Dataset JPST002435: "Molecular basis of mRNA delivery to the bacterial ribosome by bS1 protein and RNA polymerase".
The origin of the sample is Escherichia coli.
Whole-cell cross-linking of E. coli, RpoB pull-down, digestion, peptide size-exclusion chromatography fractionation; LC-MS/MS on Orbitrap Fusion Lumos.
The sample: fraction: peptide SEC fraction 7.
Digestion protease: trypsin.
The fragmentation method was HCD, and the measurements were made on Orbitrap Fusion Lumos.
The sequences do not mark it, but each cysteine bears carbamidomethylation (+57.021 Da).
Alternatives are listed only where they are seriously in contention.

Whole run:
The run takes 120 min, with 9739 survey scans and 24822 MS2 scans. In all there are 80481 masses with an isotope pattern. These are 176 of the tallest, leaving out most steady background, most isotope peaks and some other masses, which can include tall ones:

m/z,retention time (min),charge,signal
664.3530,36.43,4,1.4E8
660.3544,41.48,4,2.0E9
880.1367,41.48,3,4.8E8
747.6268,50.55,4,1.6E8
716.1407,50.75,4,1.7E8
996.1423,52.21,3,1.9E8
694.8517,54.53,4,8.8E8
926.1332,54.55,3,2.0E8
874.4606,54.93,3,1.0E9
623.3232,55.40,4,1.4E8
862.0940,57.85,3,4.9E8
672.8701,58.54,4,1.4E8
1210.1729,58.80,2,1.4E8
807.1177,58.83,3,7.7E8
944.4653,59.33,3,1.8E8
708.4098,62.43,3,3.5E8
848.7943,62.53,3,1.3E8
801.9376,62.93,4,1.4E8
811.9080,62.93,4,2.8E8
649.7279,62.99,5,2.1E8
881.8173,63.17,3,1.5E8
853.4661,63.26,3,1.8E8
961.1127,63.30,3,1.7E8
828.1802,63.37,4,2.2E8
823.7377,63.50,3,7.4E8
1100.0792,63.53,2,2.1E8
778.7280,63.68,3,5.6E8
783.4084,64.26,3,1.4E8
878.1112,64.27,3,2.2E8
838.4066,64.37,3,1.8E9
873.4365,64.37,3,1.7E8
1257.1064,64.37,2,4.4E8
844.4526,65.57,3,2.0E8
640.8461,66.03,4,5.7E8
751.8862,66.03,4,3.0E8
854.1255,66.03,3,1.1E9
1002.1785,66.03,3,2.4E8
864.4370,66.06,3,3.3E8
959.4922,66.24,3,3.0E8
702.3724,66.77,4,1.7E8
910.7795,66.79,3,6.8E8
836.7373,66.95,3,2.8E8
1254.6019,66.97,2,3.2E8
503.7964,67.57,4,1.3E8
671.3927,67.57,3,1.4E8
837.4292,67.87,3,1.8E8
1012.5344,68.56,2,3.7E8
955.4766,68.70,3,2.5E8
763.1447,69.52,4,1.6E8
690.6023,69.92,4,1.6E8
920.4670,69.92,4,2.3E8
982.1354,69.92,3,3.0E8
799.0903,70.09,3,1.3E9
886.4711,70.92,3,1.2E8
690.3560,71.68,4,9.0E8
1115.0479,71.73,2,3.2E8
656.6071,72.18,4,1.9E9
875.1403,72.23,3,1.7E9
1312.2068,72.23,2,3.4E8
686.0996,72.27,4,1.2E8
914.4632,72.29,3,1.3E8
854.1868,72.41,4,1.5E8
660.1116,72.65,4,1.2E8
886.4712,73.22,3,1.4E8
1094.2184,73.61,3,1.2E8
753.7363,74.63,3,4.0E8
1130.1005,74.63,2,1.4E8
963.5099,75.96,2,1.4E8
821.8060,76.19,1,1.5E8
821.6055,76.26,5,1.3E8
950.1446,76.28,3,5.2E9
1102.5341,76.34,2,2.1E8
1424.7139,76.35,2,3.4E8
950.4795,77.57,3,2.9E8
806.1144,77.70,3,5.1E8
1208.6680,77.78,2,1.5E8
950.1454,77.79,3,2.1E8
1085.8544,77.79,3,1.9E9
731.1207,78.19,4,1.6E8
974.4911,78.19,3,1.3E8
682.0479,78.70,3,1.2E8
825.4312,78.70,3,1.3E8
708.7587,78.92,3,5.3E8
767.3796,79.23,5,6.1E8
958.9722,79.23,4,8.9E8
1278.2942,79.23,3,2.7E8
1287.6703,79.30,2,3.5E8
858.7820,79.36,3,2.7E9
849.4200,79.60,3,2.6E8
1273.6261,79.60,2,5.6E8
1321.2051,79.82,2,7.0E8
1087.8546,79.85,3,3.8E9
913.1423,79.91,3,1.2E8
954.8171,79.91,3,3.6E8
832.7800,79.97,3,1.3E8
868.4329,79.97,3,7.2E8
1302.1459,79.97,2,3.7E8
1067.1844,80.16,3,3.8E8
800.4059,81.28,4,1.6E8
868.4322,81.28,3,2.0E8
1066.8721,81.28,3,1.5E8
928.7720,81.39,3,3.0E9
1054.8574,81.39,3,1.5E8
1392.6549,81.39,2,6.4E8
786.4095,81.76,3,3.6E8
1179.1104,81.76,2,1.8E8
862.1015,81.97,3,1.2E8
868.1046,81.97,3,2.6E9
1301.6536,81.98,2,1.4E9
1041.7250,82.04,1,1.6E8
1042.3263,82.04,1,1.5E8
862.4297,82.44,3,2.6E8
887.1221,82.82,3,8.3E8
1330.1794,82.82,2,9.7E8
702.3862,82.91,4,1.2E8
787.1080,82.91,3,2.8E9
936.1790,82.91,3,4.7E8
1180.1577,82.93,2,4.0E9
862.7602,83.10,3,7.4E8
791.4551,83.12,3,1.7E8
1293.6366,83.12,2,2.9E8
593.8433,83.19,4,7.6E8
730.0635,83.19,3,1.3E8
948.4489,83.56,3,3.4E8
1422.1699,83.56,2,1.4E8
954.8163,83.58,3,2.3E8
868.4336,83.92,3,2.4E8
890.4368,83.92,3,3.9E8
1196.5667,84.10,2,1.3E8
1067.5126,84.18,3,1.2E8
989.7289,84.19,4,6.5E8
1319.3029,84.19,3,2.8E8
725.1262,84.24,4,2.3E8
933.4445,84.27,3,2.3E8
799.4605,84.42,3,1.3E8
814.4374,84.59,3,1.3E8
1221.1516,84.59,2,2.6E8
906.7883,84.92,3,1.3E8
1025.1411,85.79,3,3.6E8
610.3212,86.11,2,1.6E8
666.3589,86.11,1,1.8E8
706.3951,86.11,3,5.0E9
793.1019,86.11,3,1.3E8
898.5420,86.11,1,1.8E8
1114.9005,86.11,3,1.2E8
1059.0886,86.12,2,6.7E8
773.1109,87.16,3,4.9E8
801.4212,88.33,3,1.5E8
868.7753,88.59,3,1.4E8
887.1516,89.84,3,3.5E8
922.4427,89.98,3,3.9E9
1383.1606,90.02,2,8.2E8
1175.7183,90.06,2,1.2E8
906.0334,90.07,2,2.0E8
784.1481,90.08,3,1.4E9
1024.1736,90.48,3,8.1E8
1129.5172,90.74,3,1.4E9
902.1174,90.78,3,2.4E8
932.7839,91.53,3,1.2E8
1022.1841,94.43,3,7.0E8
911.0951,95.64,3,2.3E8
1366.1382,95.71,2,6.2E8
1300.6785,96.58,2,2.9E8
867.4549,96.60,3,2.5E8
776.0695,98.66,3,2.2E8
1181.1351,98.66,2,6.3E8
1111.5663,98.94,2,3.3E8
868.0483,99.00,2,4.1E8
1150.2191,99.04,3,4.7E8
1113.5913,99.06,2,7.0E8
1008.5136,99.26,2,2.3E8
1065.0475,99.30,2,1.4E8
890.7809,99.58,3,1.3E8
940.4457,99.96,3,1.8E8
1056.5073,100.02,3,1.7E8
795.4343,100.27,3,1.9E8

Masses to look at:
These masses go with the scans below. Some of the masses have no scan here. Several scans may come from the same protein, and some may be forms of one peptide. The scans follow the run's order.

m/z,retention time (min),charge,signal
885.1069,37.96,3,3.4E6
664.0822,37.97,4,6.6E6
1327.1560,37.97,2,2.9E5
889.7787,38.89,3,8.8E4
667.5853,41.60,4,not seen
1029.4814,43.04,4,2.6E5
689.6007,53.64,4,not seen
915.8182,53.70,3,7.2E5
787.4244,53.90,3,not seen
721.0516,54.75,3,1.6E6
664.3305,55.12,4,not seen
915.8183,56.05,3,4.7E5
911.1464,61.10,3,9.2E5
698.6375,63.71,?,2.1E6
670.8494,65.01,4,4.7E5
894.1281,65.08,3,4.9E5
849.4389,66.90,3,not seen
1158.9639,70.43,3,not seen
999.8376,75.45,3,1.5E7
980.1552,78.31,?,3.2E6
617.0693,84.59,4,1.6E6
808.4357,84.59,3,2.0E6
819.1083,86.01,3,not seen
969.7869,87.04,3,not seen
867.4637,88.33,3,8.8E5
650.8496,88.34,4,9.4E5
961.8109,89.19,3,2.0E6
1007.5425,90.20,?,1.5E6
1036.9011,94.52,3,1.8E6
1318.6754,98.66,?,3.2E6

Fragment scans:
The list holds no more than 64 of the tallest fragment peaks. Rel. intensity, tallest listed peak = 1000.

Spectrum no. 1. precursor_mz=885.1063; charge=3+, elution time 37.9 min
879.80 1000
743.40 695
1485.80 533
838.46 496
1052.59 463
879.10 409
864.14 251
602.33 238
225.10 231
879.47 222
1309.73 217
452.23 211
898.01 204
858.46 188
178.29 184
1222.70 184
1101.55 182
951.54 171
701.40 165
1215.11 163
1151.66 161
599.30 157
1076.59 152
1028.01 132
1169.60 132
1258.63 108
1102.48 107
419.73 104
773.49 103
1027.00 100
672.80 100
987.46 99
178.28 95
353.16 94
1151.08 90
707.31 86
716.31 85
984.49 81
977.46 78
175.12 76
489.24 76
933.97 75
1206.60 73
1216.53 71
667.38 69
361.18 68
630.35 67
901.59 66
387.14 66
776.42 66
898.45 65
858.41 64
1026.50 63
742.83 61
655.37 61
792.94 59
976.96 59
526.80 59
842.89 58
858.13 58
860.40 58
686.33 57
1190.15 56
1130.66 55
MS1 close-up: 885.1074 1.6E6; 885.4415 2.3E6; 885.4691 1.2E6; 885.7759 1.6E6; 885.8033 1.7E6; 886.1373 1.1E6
Hits:
1) HSQVFSTAEDNQSAVTIHVLQGER, 99%
Protein: Chaperone protein DnaK (dnaK, P0A6Z0)
Fragment assignments: 175.12 is y(1) +R, 361.18 is y(3) +GE, 489.24 is y(4) +Q, 602.33 is y(5) +L, 701.40 is y(6) +V, 838.46 is y(7) +H, 419.73 is y(7)^2, 951.54 is y(8) +I, 1052.59 is y(9) +T, 526.80 is y(9)^2, 1151.66 is y(10) +V, 1222.70 is y(11) +A, 1309.73 is y(12) +S, 655.37 is y(12)^2, 776.42 is y(14)^2 +NQ, 898.45 is y(16)^2 +ED, 933.97 is y(17)^2 +A, 984.49 is y(18)^2 +T, 1028.01 is y(19)^2 +S, 1101.55 is y(20)^2 +F, 1151.08 is y(21)^2 +V, 1215.11 is y(22)^2 +Q, 1258.63 is y(23)^2 +S, 225.10 is b(2) +HS, 353.16 is b(3) +Q, 452.23 is b(4) +V, 599.30 is b(5) +F, 686.33 is b(6) +S, 858.41 is b(8) +TA, 987.46 is b(9) +E, 1102.48 is b(10) +D, 1216.53 is b(11) +N, 672.80 is b(12)^2 +Q, 716.31 is b(13)^2 +S, 976.96 is b(18)^2, 1026.50 is b(19)^2 +V, 1206.60 is y(22)-17^2, 707.31 is b(13)-18^2, 742.83 is b(14)-18^2, 842.89 is b(16)-18^2, 879.10 is precursor-18^3, 977.46 is b(18)^2 M+1, 1027.00 is b(19)^2 M+1
Probably mixed in: QM[+15.9949]QVGGKDPLVPEENDKTTVIALR (3+), giving 773.49 is y(7), 860.40 is b(8), 901.59 is y(8), 1130.66 is y(10), 1169.60 is b(11), 1485.80 is y(13)

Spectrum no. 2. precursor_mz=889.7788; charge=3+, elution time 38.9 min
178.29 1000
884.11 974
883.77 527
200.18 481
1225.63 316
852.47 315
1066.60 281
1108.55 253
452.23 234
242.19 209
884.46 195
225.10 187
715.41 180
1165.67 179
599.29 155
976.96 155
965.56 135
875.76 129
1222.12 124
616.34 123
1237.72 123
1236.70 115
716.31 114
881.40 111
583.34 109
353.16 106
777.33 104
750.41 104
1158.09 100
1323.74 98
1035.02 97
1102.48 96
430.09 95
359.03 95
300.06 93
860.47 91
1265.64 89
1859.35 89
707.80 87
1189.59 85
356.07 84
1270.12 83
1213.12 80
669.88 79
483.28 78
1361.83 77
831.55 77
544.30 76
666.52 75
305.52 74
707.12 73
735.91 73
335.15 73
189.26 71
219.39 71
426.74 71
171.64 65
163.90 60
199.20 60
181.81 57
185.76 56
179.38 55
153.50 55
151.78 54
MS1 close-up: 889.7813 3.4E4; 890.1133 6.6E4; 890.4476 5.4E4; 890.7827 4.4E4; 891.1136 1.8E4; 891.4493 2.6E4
Against scan 1, this peptide measures about 14.02 Da heavier. Shared peaks include scan 1's b(2), b(3), b(4), b(5), b(10), b(13)^2 and b(18)^2. Moved by the same mass, divided by the ion's charge: that scan's y(5) to 616.34, y(6) to 715.41, y(7) to 852.47, y(7)^2 to 426.74, y(8) to 965.56.
Hits:
1) HSQVFSTAEDNQSAVTIHVLQGE[+14.0157]R, 80%
Protein: Chaperone protein DnaK (dnaK, P0A6Z0), if the peptide is right
Fragment assignments: 616.34 is y(5), 715.41 is y(6) +V, 852.47 is y(7) +H, 426.74 is y(7)^2, 965.56 is y(8) +I, 483.28 is y(8)^2, 1066.60 is y(9) +T, 1165.67 is y(10) +V, 583.34 is y(10)^2, 1236.70 is y(11) +A, 1323.74 is y(12) +S, 1035.02 is y(19)^2, 1108.55 is y(20)^2 +F, 1158.09 is y(21)^2 +V, 1222.12 is y(22)^2 +Q, 1265.64 is y(23)^2 +S, 225.10 is b(2) +HS, 353.16 is b(3) +Q, 452.23 is b(4) +V, 599.29 is b(5) +F, 1102.48 is b(10), 716.31 is b(13)^2 +NQS, 976.96 is b(18)^2, 1213.12 is y(22)-18^2, 335.15 is b(3)-18, 707.80 is b(13)-17^2, 883.77 is precursor-18^3, 884.11 is precursor-17^3

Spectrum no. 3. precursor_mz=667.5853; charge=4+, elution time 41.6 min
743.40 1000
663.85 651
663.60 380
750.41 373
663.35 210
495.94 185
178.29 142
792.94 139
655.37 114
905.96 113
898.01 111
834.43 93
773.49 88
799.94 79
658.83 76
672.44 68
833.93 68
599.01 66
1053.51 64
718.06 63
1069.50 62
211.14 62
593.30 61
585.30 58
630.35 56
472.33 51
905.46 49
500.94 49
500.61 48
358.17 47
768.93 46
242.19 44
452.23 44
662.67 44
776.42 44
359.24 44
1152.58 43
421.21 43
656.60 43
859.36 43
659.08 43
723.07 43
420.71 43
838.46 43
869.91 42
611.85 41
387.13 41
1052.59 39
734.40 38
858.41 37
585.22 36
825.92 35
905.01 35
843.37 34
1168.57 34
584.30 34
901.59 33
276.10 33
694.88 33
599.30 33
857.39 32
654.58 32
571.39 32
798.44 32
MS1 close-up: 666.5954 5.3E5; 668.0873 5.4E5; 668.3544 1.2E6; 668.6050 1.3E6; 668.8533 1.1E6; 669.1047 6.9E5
Hits:
1) HSQVFSTAE[+14.0157]DNQSAVTIHVLQGER, 40%
Protein: Chaperone protein DnaK (dnaK, P0A6Z0), if the peptide is right
Fragment assignments: 838.46 is y(7), 1052.59 is y(9) +TI, 611.85 is y(11)^2 +AV, 655.37 is y(12)^2 +S, 776.42 is y(14)^2 +NQ, 833.93 is y(15)^2 +D, 905.46 is y(16)^2 +E[+14.0157], 452.23 is b(4), 599.30 is b(5) +F, 858.41 is b(8) +STA, 585.30 is y(5)-17, 420.71 is b(8)-18^2, 421.21 is b(8)-18^2 M+1, 834.43 is y(15)^2 M+1

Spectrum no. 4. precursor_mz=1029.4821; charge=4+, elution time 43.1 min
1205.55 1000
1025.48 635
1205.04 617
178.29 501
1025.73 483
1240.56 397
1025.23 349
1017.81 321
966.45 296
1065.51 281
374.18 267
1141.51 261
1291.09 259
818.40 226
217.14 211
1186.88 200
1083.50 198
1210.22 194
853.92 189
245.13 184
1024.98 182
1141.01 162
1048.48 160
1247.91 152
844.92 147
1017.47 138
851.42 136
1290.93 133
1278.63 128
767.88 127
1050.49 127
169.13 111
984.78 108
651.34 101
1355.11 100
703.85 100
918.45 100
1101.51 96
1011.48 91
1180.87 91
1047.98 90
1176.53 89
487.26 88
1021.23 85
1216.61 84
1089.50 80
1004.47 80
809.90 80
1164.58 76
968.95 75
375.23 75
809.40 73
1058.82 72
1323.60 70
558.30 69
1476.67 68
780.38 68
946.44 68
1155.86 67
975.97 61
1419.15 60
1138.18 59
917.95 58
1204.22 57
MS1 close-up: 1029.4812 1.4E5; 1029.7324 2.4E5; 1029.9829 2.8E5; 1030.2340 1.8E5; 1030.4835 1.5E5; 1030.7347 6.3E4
Hits:
1) LMEIAQQQHAQQQTAGADASANNAKDDDVVDAEFEEVK, 99%
Protein: Chaperone protein DnaK (dnaK, P0A6Z0)
Fragment assignments: 375.23 is y(3) +EVK, 651.34 is y(5) +FE, 780.38 is y(6) +E, 851.42 is y(7) +A, 966.45 is y(8) +D, 1065.51 is y(9) +V, 1164.58 is y(10) +V, 968.95 is y(17)^2, 1004.47 is y(18)^2 +A, 1047.98 is y(19)^2 +S, 1083.50 is y(20)^2 +A, 1141.01 is y(21)^2 +D, 1176.53 is y(22)^2 +A, 1205.04 is y(23)^2 +G, 1240.56 is y(24)^2 +A, 1291.09 is y(25)^2 +T, 1355.11 is y(26)^2 +Q, 1419.15 is y(27)^2 +Q, 946.44 is y(27)^3, 1210.22 is y(34)^3, 1247.91 is y(35)^3 +I, 1290.93 is y(36)^3 +E, 245.13 is b(2) +LM, 374.18 is b(3) +E, 487.26 is b(4) +I, 558.30 is b(5) +A, 1278.63 is b(11), 703.85 is b(12)^2 +Q, 767.88 is b(13)^2 +Q, 818.40 is b(14)^2 +T, 853.92 is b(15)^2 +A, 917.95 is b(17)^2 +GA, 1017.47 is b(29)^3, 1050.49 is b(30)^3 +V, 1323.60 is b(37)^3, 1048.48 is y(9)-17, 809.40 is b(14)-18^2, 809.90 is b(14)-17^2, 844.92 is b(15)-18^2, 217.14 is a(2), 1024.98 is precursor-18^4, 1025.23 is precursor-17^4, 918.45 is b(17)^2 M+1, 1017.81 is b(29)^3 M+1, 1025.48 is precursor-17^4 M+1, 1025.73 is precursor-17^4 M+2, 1141.51 is y(21)^2 M+1, 1205.55 is y(23)^2 M+1

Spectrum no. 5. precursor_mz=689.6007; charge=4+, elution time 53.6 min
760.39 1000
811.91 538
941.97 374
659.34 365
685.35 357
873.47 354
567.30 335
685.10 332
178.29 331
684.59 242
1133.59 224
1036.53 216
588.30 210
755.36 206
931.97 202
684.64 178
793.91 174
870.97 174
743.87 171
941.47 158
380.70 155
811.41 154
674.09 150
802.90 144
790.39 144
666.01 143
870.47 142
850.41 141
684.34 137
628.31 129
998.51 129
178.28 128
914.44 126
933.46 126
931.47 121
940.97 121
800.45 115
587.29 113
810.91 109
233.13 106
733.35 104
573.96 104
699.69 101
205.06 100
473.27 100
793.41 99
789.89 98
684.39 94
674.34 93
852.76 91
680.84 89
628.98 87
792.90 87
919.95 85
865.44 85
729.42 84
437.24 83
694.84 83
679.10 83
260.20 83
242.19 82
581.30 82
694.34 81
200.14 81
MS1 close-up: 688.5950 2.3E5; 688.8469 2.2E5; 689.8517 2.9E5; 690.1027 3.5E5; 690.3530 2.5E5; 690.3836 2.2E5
Hits:
1) AKIELSSAQQTDVNLPYITADATGPK and an aluminium ion in place of three protons (+23.958 Da), position not fixed by the fragments, 90%
Protein: Chaperone protein DnaK (dnaK, P0A6Z0)
Fragment assignments: 473.27 is y(5), 588.30 is y(6) +D, 659.34 is y(7) +A, 760.39 is y(8) +T, 380.70 is y(8)^2, 873.47 is y(9) +I, 437.24 is y(9)^2, 1036.53 is y(10) +Y, 1133.59 is y(11) +P, 567.30 is y(11)^2, 850.41 is y(16)^2, 914.44 is y(17)^2 +Q, 200.14 is b(2) +AK, 729.42 is b(7), 800.45 is b(8) +A, 755.36 is b(14)^2, 811.91 is b(15)^2 +L, 941.97 is b(17)^2 +PY, 998.51 is b(18)^2 +I, 802.90 is b(15)-18^2, 933.46 is b(17)-17^2, 685.10 is precursor-18^4, 685.35 is precursor-17^4, 242.19 is int KI

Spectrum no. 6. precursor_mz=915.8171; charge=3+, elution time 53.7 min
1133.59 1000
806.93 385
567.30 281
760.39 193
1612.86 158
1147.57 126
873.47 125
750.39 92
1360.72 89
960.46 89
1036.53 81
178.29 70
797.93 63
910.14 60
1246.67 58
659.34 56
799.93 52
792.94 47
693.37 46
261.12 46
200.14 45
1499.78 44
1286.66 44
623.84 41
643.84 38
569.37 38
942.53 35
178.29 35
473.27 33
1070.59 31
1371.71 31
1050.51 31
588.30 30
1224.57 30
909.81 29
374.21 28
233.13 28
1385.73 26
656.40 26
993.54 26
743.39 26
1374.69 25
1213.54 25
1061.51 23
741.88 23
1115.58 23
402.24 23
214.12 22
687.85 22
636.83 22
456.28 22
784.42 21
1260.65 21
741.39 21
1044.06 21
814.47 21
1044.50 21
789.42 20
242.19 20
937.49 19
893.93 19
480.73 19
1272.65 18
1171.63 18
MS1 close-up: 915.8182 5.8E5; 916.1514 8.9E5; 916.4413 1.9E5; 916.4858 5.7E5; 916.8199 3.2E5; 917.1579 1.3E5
Against scan 5, the neutral mass is about 9.94 Da lighter. The peaks in common include scan 5's y(5), y(6), y(7), y(8), y(9), y(10), y(11) and y(11)^2. Moved by the same mass, divided by the ion's charge: scan 5's b(14)^2 to 750.39, b(15)^2 to 806.93, b(18)^2 to 993.54.
Hits:
1) AKIE[+14.0157]LSSAQQTDVNLPYITADATGPK, 85%
Protein: Chaperone protein DnaK (dnaK, P0A6Z0)
Fragment assignments: 402.24 is y(4), 473.27 is y(5) +A, 588.30 is y(6) +D, 659.34 is y(7) +A, 760.39 is y(8) +T, 873.47 is y(9) +I, 1036.53 is y(10) +Y, 1133.59 is y(11) +P, 567.30 is y(11)^2, 1246.67 is y(12) +L, 623.84 is y(12)^2, 1360.72 is y(13) +N, 200.14 is b(2) +AK, 456.28 is b(4) +IE[+14.0157], 569.37 is b(5) +L, 656.40 is b(6) +S, 814.47 is b(8) +SA, 942.53 is b(9) +Q, 1070.59 is b(10) +Q, 1171.63 is b(11) +T, 1286.66 is b(12) +D, 643.84 is b(12)^2, 1385.73 is b(13) +V, 693.37 is b(13)^2, 1499.78 is b(14) +N, 750.39 is b(14)^2, 1612.86 is b(15) +L, 806.93 is b(15)^2, 993.54 is b(18)^2 +PYI, 1044.06 is b(19)^2 +T, 1115.58 is y(11)-18, 741.39 is b(14)-18^2, 741.88 is b(14)-17^2, 797.93 is b(15)-18^2, 909.81 is precursor-18^3, 910.14 is precursor-17^3, 214.12 is int VN, 233.13 is int PY-28, 242.19 is int KI, 261.12 is int PY, 374.21 is int LPY

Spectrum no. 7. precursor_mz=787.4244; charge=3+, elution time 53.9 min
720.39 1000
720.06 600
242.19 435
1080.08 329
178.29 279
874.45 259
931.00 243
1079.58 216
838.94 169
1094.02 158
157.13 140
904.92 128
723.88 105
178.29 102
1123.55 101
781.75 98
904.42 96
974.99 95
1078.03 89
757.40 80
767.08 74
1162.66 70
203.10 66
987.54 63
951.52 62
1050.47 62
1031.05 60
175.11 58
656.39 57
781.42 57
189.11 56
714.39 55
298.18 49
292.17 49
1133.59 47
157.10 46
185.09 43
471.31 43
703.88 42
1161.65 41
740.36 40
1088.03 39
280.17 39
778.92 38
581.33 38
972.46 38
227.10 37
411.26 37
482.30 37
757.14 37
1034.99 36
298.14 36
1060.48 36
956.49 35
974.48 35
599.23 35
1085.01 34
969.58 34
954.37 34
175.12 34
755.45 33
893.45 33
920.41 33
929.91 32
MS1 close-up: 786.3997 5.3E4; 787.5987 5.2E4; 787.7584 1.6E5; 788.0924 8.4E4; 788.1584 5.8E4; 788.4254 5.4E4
Hits:
1) TTPSIIAYTQDGE[+14.0157]TLVGQPAKR, 60%
2) TTPSIIAYTQD[+14.0157]GETLVGQPAKR, 25%
Protein: Chaperone protein DnaK (dnaK, P0A6Z0)
Fragment assignments for the leading candidate: 175.12 is y(1) +R, 471.31 is y(4) +PAK, 656.39 is y(6) +GQ, 755.45 is y(7) +V, 969.58 is y(9) +TL, 757.40 is y(14)^2, 838.94 is y(15)^2 +Y, 874.45 is y(16)^2 +A, 931.00 is y(17)^2 +I, 987.54 is y(18)^2 +I, 1031.05 is y(19)^2 +S, 1079.58 is y(20)^2 +P, 720.06 is y(20)^3, 203.10 is b(2) +TT, 185.09 is b(2)-18, 175.11 is a(2), 781.42 is precursor-18^3, 781.75 is precursor-17^3, 280.17 is int PSI-18, 298.18 is int PSI, 411.26 is int PSII, 482.30 is int PSIIA, 720.39 is y(20)^3 M+1, 1080.08 is y(20)^2 M+1

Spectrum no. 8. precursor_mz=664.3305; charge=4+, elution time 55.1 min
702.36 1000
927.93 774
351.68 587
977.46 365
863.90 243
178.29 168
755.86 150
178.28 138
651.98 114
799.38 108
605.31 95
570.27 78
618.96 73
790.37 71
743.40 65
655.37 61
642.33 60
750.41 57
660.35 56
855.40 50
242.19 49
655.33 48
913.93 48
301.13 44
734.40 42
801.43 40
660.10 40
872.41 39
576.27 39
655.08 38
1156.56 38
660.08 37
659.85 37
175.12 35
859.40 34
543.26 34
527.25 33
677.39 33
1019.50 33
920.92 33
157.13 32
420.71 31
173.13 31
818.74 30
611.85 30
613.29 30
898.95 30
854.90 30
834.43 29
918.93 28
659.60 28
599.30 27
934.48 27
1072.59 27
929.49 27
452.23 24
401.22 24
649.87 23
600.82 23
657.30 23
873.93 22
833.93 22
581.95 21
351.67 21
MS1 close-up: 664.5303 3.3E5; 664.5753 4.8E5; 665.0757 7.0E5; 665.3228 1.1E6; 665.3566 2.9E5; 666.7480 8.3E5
Hits: unassigned

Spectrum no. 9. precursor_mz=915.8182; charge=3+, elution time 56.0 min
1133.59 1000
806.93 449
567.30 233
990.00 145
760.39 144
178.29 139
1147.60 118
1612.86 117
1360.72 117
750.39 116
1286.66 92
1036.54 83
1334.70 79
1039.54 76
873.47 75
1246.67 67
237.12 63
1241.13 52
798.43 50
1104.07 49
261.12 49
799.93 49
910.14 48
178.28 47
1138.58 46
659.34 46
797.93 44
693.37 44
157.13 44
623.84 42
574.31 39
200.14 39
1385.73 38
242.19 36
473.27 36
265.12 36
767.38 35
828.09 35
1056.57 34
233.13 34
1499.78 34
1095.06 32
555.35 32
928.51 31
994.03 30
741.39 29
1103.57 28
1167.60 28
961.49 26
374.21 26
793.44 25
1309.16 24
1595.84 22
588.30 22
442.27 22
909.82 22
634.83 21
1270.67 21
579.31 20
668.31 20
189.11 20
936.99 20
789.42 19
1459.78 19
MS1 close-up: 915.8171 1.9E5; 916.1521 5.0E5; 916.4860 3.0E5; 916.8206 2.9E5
Hits: no reliable match

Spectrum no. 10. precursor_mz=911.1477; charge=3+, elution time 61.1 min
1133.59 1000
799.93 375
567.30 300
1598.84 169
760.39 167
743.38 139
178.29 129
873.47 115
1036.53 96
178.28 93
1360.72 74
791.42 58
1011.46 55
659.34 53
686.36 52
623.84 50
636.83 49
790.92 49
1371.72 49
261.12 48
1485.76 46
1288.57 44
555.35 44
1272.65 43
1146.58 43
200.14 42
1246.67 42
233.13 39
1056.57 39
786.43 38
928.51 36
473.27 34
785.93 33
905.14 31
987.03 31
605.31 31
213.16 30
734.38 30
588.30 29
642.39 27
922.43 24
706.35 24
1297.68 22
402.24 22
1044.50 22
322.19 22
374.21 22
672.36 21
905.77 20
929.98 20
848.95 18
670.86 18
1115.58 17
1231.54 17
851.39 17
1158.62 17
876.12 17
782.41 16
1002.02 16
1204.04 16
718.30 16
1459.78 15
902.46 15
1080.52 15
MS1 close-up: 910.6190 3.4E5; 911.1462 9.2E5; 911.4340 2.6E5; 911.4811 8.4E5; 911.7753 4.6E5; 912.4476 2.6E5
Relative to scan 6, the neutral mass is about 14.01 Da lighter. Recurring here: that scan's y(8), y(9), y(10), y(11), y(11)^2, y(12), y(12)^2 and y(13). Moved by the same mass: scan 6's b(5) to 555.35, b(6) to 642.39, b(9) to 928.51, b(10) to 1056.57, b(12) to 1272.65.
Hits:
1) AKIELSSAQQTDVNLPYITADATGPK, 99%
Protein: Chaperone protein DnaK (dnaK, P0A6Z0)
Fragment assignments: 402.24 is y(4), 473.27 is y(5) +A, 588.30 is y(6) +D, 659.34 is y(7) +A, 760.39 is y(8) +T, 873.47 is y(9) +I, 1036.53 is y(10) +Y, 1133.59 is y(11) +P, 567.30 is y(11)^2, 1246.67 is y(12) +L, 623.84 is y(12)^2, 1360.72 is y(13) +N, 1459.78 is y(14) +V, 902.46 is y(17)^2 +QTD, 1002.02 is y(19)^2 +AQ, 200.14 is b(2) +AK, 555.35 is b(5) +IEL, 642.39 is b(6) +S, 928.51 is b(9) +SAQ, 1056.57 is b(10) +Q, 1272.65 is b(12) +TD, 636.83 is b(12)^2, 1371.72 is b(13) +V, 686.36 is b(13)^2, 1485.76 is b(14) +N, 743.38 is b(14)^2, 1598.84 is b(15) +L, 799.93 is b(15)^2, 929.98 is b(17)^2 +PY, 1115.58 is y(11)-18, 1080.52 is y(21)-17^2, 734.38 is b(14)-18^2, 790.92 is b(15)-18^2, 791.42 is b(15)-17^2, 905.14 is precursor-18^3, 233.13 is int PY-28, 261.12 is int PY, 374.21 is int LPY
Probably mixed in: VLIEATSNQVNQFGGYTGM[+15.9949]TPADFR (3+), giving 213.16 is b(2), 322.19 is y(2), 605.31 is y(5), 706.35 is y(6), 1011.46 is y(9), 1288.57 is y(12), 1297.68 is b(12)

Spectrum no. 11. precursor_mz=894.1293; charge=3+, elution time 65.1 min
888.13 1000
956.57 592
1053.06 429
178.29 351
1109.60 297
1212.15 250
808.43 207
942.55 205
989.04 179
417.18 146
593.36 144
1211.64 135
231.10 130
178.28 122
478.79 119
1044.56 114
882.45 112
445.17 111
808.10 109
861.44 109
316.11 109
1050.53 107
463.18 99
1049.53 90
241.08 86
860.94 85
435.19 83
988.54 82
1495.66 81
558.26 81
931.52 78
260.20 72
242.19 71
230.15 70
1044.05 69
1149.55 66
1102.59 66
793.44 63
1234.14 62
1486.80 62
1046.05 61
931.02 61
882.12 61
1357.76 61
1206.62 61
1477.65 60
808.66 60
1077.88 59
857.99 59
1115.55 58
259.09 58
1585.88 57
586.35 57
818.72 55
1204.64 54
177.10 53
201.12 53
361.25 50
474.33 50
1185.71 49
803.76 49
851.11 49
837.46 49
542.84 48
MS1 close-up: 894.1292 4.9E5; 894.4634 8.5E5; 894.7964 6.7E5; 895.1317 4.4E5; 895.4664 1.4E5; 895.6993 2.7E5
Hits:
1) EEGFIEDFKVEGDTKPE[+14.0157]LELTLK, 45%
2) EEGFIEDFKVEGDTKPELE[+14.0157]LTLK, 40%
Protein: Small ribosomal subunit protein uS8 (rpsH, P0A7W9)
Fragment assignments for the leading candidate: 260.20 is y(2) +LK, 361.25 is y(3) +T, 474.33 is y(4) +L, 956.57 is y(8), 478.79 is y(8)^2, 542.84 is y(9)^2 +K, 1185.71 is y(10) +T, 593.36 is y(10)^2, 1357.76 is y(12) +GD, 1486.80 is y(13) +E, 1585.88 is y(14) +V, 793.44 is y(14)^2, 931.02 is y(16)^2 +FK, 988.54 is y(17)^2 +D, 1053.06 is y(18)^2 +E, 1109.60 is y(19)^2 +I, 1211.64 is y(21)^2 +GF, 808.10 is y(21)^3, 851.11 is y(22)^3 +E, 259.09 is b(2) +EE, 316.11 is b(3) +G, 463.18 is b(4) +F, 1495.66 is b(13), 242.19 is y(2)-18, 586.35 is y(5)-17, 1044.05 is y(18)-18^2, 241.08 is b(2)-18, 445.17 is b(4)-18, 558.26 is b(5)-18, 1477.65 is b(13)-18, 231.10 is a(2), 435.19 is a(4), 888.13 is precursor-18^3, 230.15 is int TK, 808.43 is y(21)^3 M+1, 931.52 is y(16)^2 M+1, 989.04 is y(17)^2 M+1, 1044.56 is y(18)-18^2 M+1, 1212.15 is y(21)^2 M+1

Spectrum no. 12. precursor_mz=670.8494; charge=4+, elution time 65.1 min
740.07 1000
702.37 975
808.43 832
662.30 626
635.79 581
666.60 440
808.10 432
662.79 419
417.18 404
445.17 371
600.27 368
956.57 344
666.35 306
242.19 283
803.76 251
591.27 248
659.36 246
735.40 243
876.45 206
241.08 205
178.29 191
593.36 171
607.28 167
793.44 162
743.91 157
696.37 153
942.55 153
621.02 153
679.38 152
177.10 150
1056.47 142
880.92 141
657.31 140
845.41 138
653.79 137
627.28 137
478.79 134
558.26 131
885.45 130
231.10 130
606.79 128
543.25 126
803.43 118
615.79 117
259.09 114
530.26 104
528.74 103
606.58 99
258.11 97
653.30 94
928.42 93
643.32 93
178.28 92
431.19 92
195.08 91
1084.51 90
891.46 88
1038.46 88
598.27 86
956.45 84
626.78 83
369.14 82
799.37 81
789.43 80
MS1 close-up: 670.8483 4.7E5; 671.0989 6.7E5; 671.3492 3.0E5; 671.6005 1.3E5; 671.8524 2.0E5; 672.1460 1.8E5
Hits:
1) EEGFIEDFKVEGDTKPE[+14.0157]LELTLK, 45%
2) EEGFIEDFKVEGDTKPELE[+14.0157]LTLK, 40%
Protein: Small ribosomal subunit protein uS8 (rpsH, P0A7W9)
Fragment assignments for the leading candidate: 956.57 is y(8), 478.79 is y(8)^2, 593.36 is y(10)^2 +TK, 679.38 is y(12)^2 +GD, 743.91 is y(13)^2 +E, 793.44 is y(14)^2 +V, 621.02 is y(16)^3 +FK, 659.36 is y(17)^3 +D, 702.37 is y(18)^3 +E, 740.07 is y(19)^3 +I, 808.10 is y(21)^3 +GF, 259.09 is b(2) +EE, 242.19 is y(2)-18, 735.40 is y(13)-17^2, 241.08 is b(2)-18, 445.17 is b(4)-18, 558.26 is b(5)-18, 653.30 is b(11)-18^2, 231.10 is a(2), 666.35 is precursor-18^4, 666.60 is precursor-17^4, 808.43 is y(21)^3 M+1

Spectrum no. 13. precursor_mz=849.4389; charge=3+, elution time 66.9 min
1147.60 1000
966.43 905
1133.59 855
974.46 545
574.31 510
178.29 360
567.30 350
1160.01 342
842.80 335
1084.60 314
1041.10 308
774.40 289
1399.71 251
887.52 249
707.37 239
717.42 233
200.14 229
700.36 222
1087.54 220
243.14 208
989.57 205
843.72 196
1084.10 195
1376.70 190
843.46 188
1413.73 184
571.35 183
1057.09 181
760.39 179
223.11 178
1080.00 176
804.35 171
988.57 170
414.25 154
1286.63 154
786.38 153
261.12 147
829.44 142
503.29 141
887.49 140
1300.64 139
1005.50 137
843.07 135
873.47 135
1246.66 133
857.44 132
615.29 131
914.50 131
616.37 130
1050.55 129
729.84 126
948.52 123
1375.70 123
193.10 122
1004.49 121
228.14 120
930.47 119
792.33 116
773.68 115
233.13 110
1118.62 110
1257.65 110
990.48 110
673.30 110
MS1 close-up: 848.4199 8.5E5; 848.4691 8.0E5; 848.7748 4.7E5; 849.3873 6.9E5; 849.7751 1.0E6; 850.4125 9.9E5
Hits: unassigned

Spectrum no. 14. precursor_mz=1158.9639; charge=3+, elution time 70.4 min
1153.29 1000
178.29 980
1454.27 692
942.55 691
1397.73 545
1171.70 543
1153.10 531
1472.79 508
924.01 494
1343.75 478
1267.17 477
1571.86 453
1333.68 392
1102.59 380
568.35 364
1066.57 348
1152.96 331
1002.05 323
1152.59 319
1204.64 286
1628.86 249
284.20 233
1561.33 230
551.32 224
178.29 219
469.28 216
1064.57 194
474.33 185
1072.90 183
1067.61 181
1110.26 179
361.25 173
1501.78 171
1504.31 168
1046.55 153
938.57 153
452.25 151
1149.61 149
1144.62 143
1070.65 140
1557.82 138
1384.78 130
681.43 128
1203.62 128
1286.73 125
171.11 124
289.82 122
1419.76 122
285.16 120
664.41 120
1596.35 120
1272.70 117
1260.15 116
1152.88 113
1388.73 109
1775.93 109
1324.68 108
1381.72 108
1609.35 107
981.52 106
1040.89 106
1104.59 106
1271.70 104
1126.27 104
Hits:
1) VAIANVLKEEGFIEDFKVEGDTKPELELTLK, 99%
Protein: Small ribosomal subunit protein uS8 (rpsH, P0A7W9)
Fragment assignments: 361.25 is y(3) +TLK, 474.33 is y(4) +L, 942.55 is y(8), 1070.65 is y(9) +K, 1171.70 is y(10) +T, 1286.73 is y(11) +D, 1343.75 is y(12) +G, 1472.79 is y(13) +E, 1571.86 is y(14) +V, 924.01 is y(16)^2 +FK, 981.52 is y(17)^2 +D, 1102.59 is y(19)^2 +IE, 1204.64 is y(21)^2 +GF, 1333.68 is y(23)^2 +EE, 1397.73 is y(24)^2 +K, 1454.27 is y(25)^2 +L, 1596.35 is y(28)^2 +ANV, 1064.57 is y(28)^3, 171.11 is b(2) +VA, 284.20 is b(3) +I, 469.28 is b(5) +AN, 568.35 is b(6) +V, 681.43 is b(7) +L, 938.57 is b(9) +KE, 1067.61 is b(10) +E, 1271.70 is b(12) +GF, 1384.78 is b(13) +I, 1628.86 is b(15) +ED, 1775.93 is b(16) +F, 1002.05 is b(18)^2 +KV, 1066.57 is b(19)^2 +E, 1152.59 is b(21)^2 +GD, 1267.17 is b(23)^2 +TK, 1557.82 is b(28)^2, 1260.15 is y(22)-18^2, 1324.68 is y(23)-18^2, 1388.73 is y(24)-18^2, 452.25 is b(5)-17, 551.32 is b(6)-17, 664.41 is b(7)-17, 1152.96 is precursor-18^3, 1153.29 is precursor-17^3, 285.16 is int ANV, 1153.10 is b(21)^2 M+1, 1272.70 is b(12) M+1

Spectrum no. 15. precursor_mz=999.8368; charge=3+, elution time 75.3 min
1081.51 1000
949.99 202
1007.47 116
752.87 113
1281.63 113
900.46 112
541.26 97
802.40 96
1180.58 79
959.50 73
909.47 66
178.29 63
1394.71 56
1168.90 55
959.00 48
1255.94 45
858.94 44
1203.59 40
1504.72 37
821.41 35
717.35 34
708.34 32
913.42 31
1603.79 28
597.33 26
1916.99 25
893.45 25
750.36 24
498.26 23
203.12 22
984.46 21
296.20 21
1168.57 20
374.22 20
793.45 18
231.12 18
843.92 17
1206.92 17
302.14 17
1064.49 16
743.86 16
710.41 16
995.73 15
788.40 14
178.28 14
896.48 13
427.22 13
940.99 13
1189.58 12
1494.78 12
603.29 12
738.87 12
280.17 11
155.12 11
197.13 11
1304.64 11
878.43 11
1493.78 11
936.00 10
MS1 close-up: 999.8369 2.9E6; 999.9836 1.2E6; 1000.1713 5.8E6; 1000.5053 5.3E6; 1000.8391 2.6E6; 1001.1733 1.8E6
Hits:
1) KTAEDYLGEPVTEAVITVPAYFNDAQR, 99%
Protein: Chaperone protein DnaK (dnaK, P0A6Z0)
Fragment assignments: 374.22 is y(3) +AQR, 603.29 is y(5) +ND, 750.36 is y(6) +F, 913.42 is y(7) +Y, 984.46 is y(8) +A, 1081.51 is y(9) +P, 541.26 is y(9)^2, 1180.58 is y(10) +V, 1281.63 is y(11) +T, 1394.71 is y(12) +I, 1493.78 is y(13) +V, 821.41 is b(7), 878.43 is b(8) +G, 1007.47 is b(9) +E, 1203.59 is b(11) +PV, 1304.64 is b(12) +T, 717.35 is b(13)^2 +E, 1504.72 is b(14) +A, 752.87 is b(14)^2, 1603.79 is b(15) +V, 802.40 is b(15)^2, 858.94 is b(16)^2 +I, 909.47 is b(17)^2 +T, 1916.99 is b(18) +V, 959.00 is b(18)^2, 1064.49 is y(9)-17, 708.34 is b(13)-18^2, 743.86 is b(14)-18^2, 900.46 is b(17)-18^2, 949.99 is b(18)-18^2, 197.13 is int PV, 302.14 is int TAE, 427.22 is int EPVT, 498.26 is int PVTEA, 597.33 is int PVTEAV, 959.50 is b(18)^2 M+1, 1494.78 is y(13) M+1

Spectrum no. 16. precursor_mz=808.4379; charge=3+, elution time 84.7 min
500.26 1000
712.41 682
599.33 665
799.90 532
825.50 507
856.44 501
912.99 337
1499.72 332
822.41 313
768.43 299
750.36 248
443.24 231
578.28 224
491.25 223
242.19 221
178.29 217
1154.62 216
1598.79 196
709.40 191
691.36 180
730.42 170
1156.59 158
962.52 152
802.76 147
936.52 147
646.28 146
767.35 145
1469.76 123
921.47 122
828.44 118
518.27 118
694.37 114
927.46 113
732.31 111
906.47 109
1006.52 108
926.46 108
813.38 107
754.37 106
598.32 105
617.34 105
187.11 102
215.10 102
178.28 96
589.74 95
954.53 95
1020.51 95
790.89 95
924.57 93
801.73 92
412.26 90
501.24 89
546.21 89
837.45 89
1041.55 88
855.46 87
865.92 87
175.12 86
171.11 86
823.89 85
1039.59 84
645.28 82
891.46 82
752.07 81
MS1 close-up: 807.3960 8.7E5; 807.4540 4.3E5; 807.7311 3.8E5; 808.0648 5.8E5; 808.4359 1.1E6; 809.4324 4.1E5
Hits: not identified

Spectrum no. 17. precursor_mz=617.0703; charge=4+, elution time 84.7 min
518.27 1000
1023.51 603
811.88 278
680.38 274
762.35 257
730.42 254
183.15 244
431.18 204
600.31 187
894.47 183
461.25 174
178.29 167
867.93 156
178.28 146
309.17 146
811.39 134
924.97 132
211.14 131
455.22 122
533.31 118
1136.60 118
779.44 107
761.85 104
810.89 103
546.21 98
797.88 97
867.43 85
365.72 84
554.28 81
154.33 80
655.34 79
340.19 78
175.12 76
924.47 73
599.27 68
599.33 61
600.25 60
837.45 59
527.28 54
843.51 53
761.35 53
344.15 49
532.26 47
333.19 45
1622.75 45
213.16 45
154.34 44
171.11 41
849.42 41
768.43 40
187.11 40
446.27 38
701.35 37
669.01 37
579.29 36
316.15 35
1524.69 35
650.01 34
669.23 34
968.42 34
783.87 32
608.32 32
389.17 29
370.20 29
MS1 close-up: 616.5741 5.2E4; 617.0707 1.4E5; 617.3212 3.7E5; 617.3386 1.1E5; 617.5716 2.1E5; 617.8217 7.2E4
Hits:
1) VALQDAGLSVSDIDDVILVGGQTR plus an aluminium ion in place of three protons (+23.958 Da), site not determined, 40%
Protein: Chaperone protein DnaK (dnaK, P0A6Z0), if the peptide is right
Fragment assignments: 175.12 is y(1) +R, 461.25 is y(4) +GQT, 518.27 is y(5) +G, 309.17 is y(6)^2 +V, 730.42 is y(7) +L, 365.72 is y(7)^2, 843.51 is y(8) +I, 849.42 is y(16)^2, 171.11 is b(2) +VA, 527.28 is b(5) +LQD, 655.34 is b(7) +AG, 768.43 is b(8) +L, 1622.75 is b(16), 599.33 is y(6)-18, 600.31 is y(6)-17, 837.45 is b(9)-18, 344.15 is int IDD

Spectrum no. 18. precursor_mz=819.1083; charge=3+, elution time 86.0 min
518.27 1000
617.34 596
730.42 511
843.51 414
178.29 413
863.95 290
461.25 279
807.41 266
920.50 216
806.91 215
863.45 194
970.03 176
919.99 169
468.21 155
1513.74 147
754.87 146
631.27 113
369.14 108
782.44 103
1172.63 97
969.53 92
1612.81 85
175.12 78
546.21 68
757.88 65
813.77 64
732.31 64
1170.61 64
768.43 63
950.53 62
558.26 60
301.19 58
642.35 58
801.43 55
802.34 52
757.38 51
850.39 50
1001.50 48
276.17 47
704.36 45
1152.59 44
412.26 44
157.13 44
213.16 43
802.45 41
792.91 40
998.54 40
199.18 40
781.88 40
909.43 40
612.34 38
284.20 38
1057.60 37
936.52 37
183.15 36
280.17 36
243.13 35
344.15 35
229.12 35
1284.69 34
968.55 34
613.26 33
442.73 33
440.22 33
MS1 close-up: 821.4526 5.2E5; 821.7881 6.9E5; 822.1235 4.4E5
Hits: no peptide assigned

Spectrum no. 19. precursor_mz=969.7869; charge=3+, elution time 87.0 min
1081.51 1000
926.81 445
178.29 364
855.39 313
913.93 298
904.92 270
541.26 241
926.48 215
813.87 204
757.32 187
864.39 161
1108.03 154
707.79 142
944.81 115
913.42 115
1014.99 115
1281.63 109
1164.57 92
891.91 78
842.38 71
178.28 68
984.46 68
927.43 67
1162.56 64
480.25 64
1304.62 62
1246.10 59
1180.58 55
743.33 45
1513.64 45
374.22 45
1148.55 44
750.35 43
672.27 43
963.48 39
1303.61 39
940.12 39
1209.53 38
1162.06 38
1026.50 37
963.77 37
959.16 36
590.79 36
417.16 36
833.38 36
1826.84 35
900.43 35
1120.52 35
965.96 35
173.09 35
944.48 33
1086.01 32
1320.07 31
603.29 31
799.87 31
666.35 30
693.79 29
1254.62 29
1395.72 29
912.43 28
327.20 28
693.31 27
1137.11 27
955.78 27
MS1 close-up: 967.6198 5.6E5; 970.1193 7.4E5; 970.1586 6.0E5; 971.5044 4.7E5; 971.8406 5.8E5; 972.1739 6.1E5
Compared with scan 15, the neutral mass is about 90.15 Da lighter. The peaks in common include scan 15's y(5), y(6), y(7), y(8), y(9), y(9)^2, y(10) and y(11). Shifted by that mass: scan 15's b(15) to 1513.64 (b(14) here), b(18) to 1826.84 (b(17) here).
Hits:
1) TAEDYLGEPVTEAVITVPAYFNDAQR plus a calcium ion in place of two protons (+37.947 Da), site not determined, 90%
Protein: Chaperone protein DnaK (dnaK, P0A6Z0)
Fragment assignments: 374.22 is y(3) +AQR, 603.29 is y(5) +ND, 750.35 is y(6) +F, 913.42 is y(7) +Y, 984.46 is y(8) +A, 1081.51 is y(9) +P, 541.26 is y(9)^2, 1180.58 is y(10) +V, 590.79 is y(10)^2, 1281.63 is y(11) +T, 1014.99 is y(18)^2, 1108.03 is y(20)^2 +GE, 1164.57 is y(21)^2 +L, 1246.10 is y(22)^2 +Y, 1303.61 is y(23)^2 +D, 912.43 is y(24)^3 +E, 173.09 is b(2) +TA, 417.16 is b(4) +ED, 693.31 is b(6) +YL, 1513.64 is b(14), 1826.84 is b(17) +ITV, 1162.56 is y(10)-18

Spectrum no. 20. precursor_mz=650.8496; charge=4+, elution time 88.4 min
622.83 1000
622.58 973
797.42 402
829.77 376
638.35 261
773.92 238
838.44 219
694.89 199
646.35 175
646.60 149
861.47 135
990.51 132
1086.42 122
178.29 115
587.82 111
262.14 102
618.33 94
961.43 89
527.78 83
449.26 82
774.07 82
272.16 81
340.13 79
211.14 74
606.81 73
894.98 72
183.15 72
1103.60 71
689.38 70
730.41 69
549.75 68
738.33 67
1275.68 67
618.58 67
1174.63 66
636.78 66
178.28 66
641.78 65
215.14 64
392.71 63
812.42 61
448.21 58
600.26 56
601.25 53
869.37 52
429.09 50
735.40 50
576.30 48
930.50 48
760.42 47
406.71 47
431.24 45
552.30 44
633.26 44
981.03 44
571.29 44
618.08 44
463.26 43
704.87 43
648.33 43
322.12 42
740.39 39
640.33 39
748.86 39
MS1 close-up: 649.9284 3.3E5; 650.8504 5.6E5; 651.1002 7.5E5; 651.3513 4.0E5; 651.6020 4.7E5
Hits:
1) LPADDKTAIESALTALETALKGEDK, 99%
Protein: Chaperone protein DnaK (dnaK, P0A6Z0)
Fragment assignments: 262.14 is y(2) +DK, 448.21 is y(4) +GE, 576.30 is y(5) +K, 689.38 is y(6) +L, 760.42 is y(7) +A, 861.47 is y(8) +T, 431.24 is y(8)^2, 990.51 is y(9) +E, 1103.60 is y(10) +L, 552.30 is y(10)^2, 1174.63 is y(11) +A, 587.82 is y(11)^2, 1275.68 is y(12) +T, 638.35 is y(12)^2, 694.89 is y(13)^2 +L, 730.41 is y(14)^2 +A, 773.92 is y(15)^2 +S, 838.44 is y(16)^2 +E, 894.98 is y(17)^2 +I, 930.50 is y(18)^2 +A, 981.03 is y(19)^2 +T, 735.40 is y(21)^3 +DK, 797.42 is y(23)^3 +AD, 829.77 is y(24)^3 +P, 622.58 is y(24)^4, 211.14 is b(2) +LP, 640.33 is b(6), 812.42 is b(8) +TA, 406.71 is b(8)^2, 463.26 is b(9)^2 +I, 527.78 is b(10)^2 +E, 571.29 is b(11)^2 +S, 606.81 is b(12)^2 +A, 704.87 is b(14)-18^2, 740.39 is b(15)-18^2, 183.15 is a(2), 646.35 is precursor-18^4, 646.60 is precursor-17^4, 215.14 is int LT, 272.16 is int SAL, 622.83 is y(24)^4 M+1

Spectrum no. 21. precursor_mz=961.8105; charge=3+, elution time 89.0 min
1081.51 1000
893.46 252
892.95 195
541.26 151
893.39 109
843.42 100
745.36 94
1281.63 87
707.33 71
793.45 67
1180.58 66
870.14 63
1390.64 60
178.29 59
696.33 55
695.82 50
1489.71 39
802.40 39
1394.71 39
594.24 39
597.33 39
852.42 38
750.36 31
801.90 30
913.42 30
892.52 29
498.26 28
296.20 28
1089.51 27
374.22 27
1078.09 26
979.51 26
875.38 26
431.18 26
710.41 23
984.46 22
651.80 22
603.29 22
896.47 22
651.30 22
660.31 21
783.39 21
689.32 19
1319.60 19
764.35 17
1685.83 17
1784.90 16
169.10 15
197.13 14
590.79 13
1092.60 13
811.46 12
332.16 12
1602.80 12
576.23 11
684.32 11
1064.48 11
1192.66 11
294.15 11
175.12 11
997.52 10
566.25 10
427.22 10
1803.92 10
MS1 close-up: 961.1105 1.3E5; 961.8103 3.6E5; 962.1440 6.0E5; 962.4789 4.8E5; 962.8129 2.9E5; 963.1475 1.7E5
Against scan 19, the neutral mass is about 23.93 Da lighter. The peaks in common include scan 19's y(6), y(7), y(8), y(9), y(9)^2, y(10), y(10)^2 and y(11). Shifted by that mass: scan 19's b(14) to 1489.71.
Hits:
1) TAE[+14.0157]DYLGEPVTEAVITVPAYFNDAQR, 55%
2) TAED[+14.0157]YLGEPVTEAVITVPAYFNDAQR, 25%
Protein: Chaperone protein DnaK (dnaK, P0A6Z0), if the peptide is right
Fragment assignments for the leading candidate: 175.12 is y(1) +R, 374.22 is y(3) +AQ, 603.29 is y(5) +ND, 750.36 is y(6) +F, 913.42 is y(7) +Y, 984.46 is y(8) +A, 1081.51 is y(9) +P, 541.26 is y(9)^2, 1180.58 is y(10) +V, 590.79 is y(10)^2, 1281.63 is y(11) +T, 1394.71 is y(12) +I, 431.18 is b(4), 594.24 is b(5) +Y, 707.33 is b(6) +L, 764.35 is b(7) +G, 893.39 is b(8) +E, 1089.51 is b(10) +PV, 1319.60 is b(12) +TE, 1390.64 is b(13) +A, 1489.71 is b(14) +V, 1602.80 is b(15) +I, 1064.48 is y(9)-17, 576.23 is b(5)-18, 689.32 is b(6)-18, 875.38 is b(8)-18, 1685.83 is b(16)-18, 1784.90 is b(17)-18, 566.25 is a(5), 169.10 is int PA, 197.13 is int PV, 332.16 is int PAY, 427.22 is int EPVT, 498.26 is int PVTEA, 597.33 is int PVTEAV

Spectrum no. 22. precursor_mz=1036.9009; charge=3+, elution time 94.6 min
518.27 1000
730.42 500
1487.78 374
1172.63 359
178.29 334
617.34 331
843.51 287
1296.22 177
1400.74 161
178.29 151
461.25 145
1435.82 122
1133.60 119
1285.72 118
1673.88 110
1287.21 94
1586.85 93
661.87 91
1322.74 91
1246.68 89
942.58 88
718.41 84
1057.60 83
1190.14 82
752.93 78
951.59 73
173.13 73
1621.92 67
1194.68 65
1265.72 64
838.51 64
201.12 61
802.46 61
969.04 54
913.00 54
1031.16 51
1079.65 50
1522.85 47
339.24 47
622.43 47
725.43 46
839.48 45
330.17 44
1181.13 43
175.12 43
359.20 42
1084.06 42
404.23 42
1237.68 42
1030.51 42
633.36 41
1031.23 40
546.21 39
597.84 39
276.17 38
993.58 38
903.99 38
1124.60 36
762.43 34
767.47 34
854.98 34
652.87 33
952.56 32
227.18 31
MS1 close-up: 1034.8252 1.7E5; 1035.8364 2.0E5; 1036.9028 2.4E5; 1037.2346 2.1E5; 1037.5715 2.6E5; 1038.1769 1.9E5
Hits:
1) SIEPLKVALQDAGLSVSDIDDVILVGGQTR, 99%
Protein: Chaperone protein DnaK (dnaK, P0A6Z0)
Fragment assignments: 175.12 is y(1) +R, 276.17 is y(2) +T, 404.23 is y(3) +Q, 461.25 is y(4) +G, 518.27 is y(5) +G, 617.34 is y(6) +V, 730.42 is y(7) +L, 843.51 is y(8) +I, 942.58 is y(9) +V, 1057.60 is y(10) +D, 1172.63 is y(11) +D, 1285.72 is y(12) +I, 1400.74 is y(13) +D, 1487.78 is y(14) +S, 1586.85 is y(15) +V, 1673.88 is y(16) +S, 201.12 is b(2) +SI, 330.17 is b(3) +E, 767.47 is b(7), 838.51 is b(8) +A, 951.59 is b(9) +L, 1079.65 is b(10) +Q, 1194.68 is b(11) +D, 597.84 is b(11)^2, 1265.72 is b(12) +A, 633.36 is b(12)^2, 1322.74 is b(13) +G, 661.87 is b(13)^2, 1435.82 is b(14) +L, 718.41 is b(14)^2, 1522.85 is b(15) +S, 1621.92 is b(16) +V, 854.98 is b(17)^2 +S, 969.04 is b(19)^2 +DI, 1084.06 is b(21)^2 +DD, 1133.60 is b(22)^2 +V, 1190.14 is b(23)^2 +I, 1246.68 is b(24)^2 +L, 1296.22 is b(25)^2 +V, 652.87 is b(13)-18^2, 752.93 is b(15)-18^2, 802.46 is b(16)-18^2, 903.99 is b(18)-17^2, 1124.60 is b(22)-18^2, 1181.13 is b(23)-18^2, 1237.68 is b(24)-18^2, 1287.21 is b(25)-18^2, 173.13 is a(2), 1031.23 is precursor-17^3, 227.18 is int IL, 339.24 is int PLK, 622.43 is int PLKVAL

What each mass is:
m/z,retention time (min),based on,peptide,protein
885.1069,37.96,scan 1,HSQVFSTAEDNQSAVTIHVLQGER,dnaK
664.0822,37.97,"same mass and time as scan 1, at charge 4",HSQVFSTAEDNQSAVTIHVLQGER,dnaK
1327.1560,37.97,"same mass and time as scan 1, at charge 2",HSQVFSTAEDNQSAVTIHVLQGER,dnaK
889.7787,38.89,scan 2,HSQVFSTAEDNQSAVTIHVLQGE[+14.0157]R (uncertain),"dnaK, if the peptide is right"
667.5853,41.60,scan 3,HSQVFSTAE[+14.0157]DNQSAVTIHVLQGER (only a guess),"dnaK, if the peptide is right"
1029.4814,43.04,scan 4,LMEIAQQQHAQQQTAGADASANNAKDDDVVDAEFEEVK,dnaK
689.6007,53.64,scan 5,AKIELSSAQQTDVNLPYITADATGPK with an aluminium ion in place of three protons (+23.958 Da); the site is not settled,dnaK
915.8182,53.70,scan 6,AKIE[+14.0157]LSSAQQTDVNLPYITADATGPK,dnaK
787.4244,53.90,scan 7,TTPSIIAYTQDGE[+14.0157]TLVGQPAKR (site uncertain),dnaK
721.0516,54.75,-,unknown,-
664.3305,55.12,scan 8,unknown,-
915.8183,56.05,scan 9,unknown,-
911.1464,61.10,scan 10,AKIELSSAQQTDVNLPYITADATGPK,dnaK
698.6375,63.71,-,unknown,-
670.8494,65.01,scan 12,EEGFIEDFKVEGDTKPE[+14.0157]LELTLK (site uncertain),rpsH
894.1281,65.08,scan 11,EEGFIEDFKVEGDTKPE[+14.0157]LELTLK (site uncertain),rpsH
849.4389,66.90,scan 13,unknown,-
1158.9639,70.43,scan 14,VAIANVLKEEGFIEDFKVEGDTKPELELTLK,rpsH
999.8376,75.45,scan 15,KTAEDYLGEPVTEAVITVPAYFNDAQR,dnaK
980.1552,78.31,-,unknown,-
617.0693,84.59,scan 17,VALQDAGLSVSDIDDVILVGGQTR with an aluminium ion in place of three protons (+23.958 Da); the site is not settled (only a guess),"dnaK, if the peptide is right"
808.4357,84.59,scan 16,unknown,-
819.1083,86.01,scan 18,unknown,-
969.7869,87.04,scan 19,TAEDYLGEPVTEAVITVPAYFNDAQR with a calcium ion in place of two protons (+37.947 Da) (unlocalised),dnaK
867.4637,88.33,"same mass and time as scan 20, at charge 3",LPADDKTAIESALTALETALKGEDK,dnaK
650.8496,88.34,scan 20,LPADDKTAIESALTALETALKGEDK,dnaK
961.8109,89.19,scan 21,TAE[+14.0157]DYLGEPVTEAVITVPAYFNDAQR (uncertain),"dnaK, if the peptide is right"
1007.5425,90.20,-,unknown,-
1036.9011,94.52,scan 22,SIEPLKVALQDAGLSVSDIDDVILVGGQTR,dnaK
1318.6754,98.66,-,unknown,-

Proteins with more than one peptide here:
- Scans 1, 4, 5, 6, 7, 10, 15, 19, 20 and 22: 8 peptides of Chaperone protein DnaK (dnaK, P0A6Z0). These scans cover residues 35-56, 125-151, 269-294, 316-345, 422-445, 557-581 and 598-635 of its 638 residues. Scans 2, 3, 17 and 21 may belong here too.
- Scans 11, 12 and 14: 2 peptides of Small ribosomal subunit protein uS8 (rpsH, P0A7W9). These scans cover residues 34-64 of its 130 residues.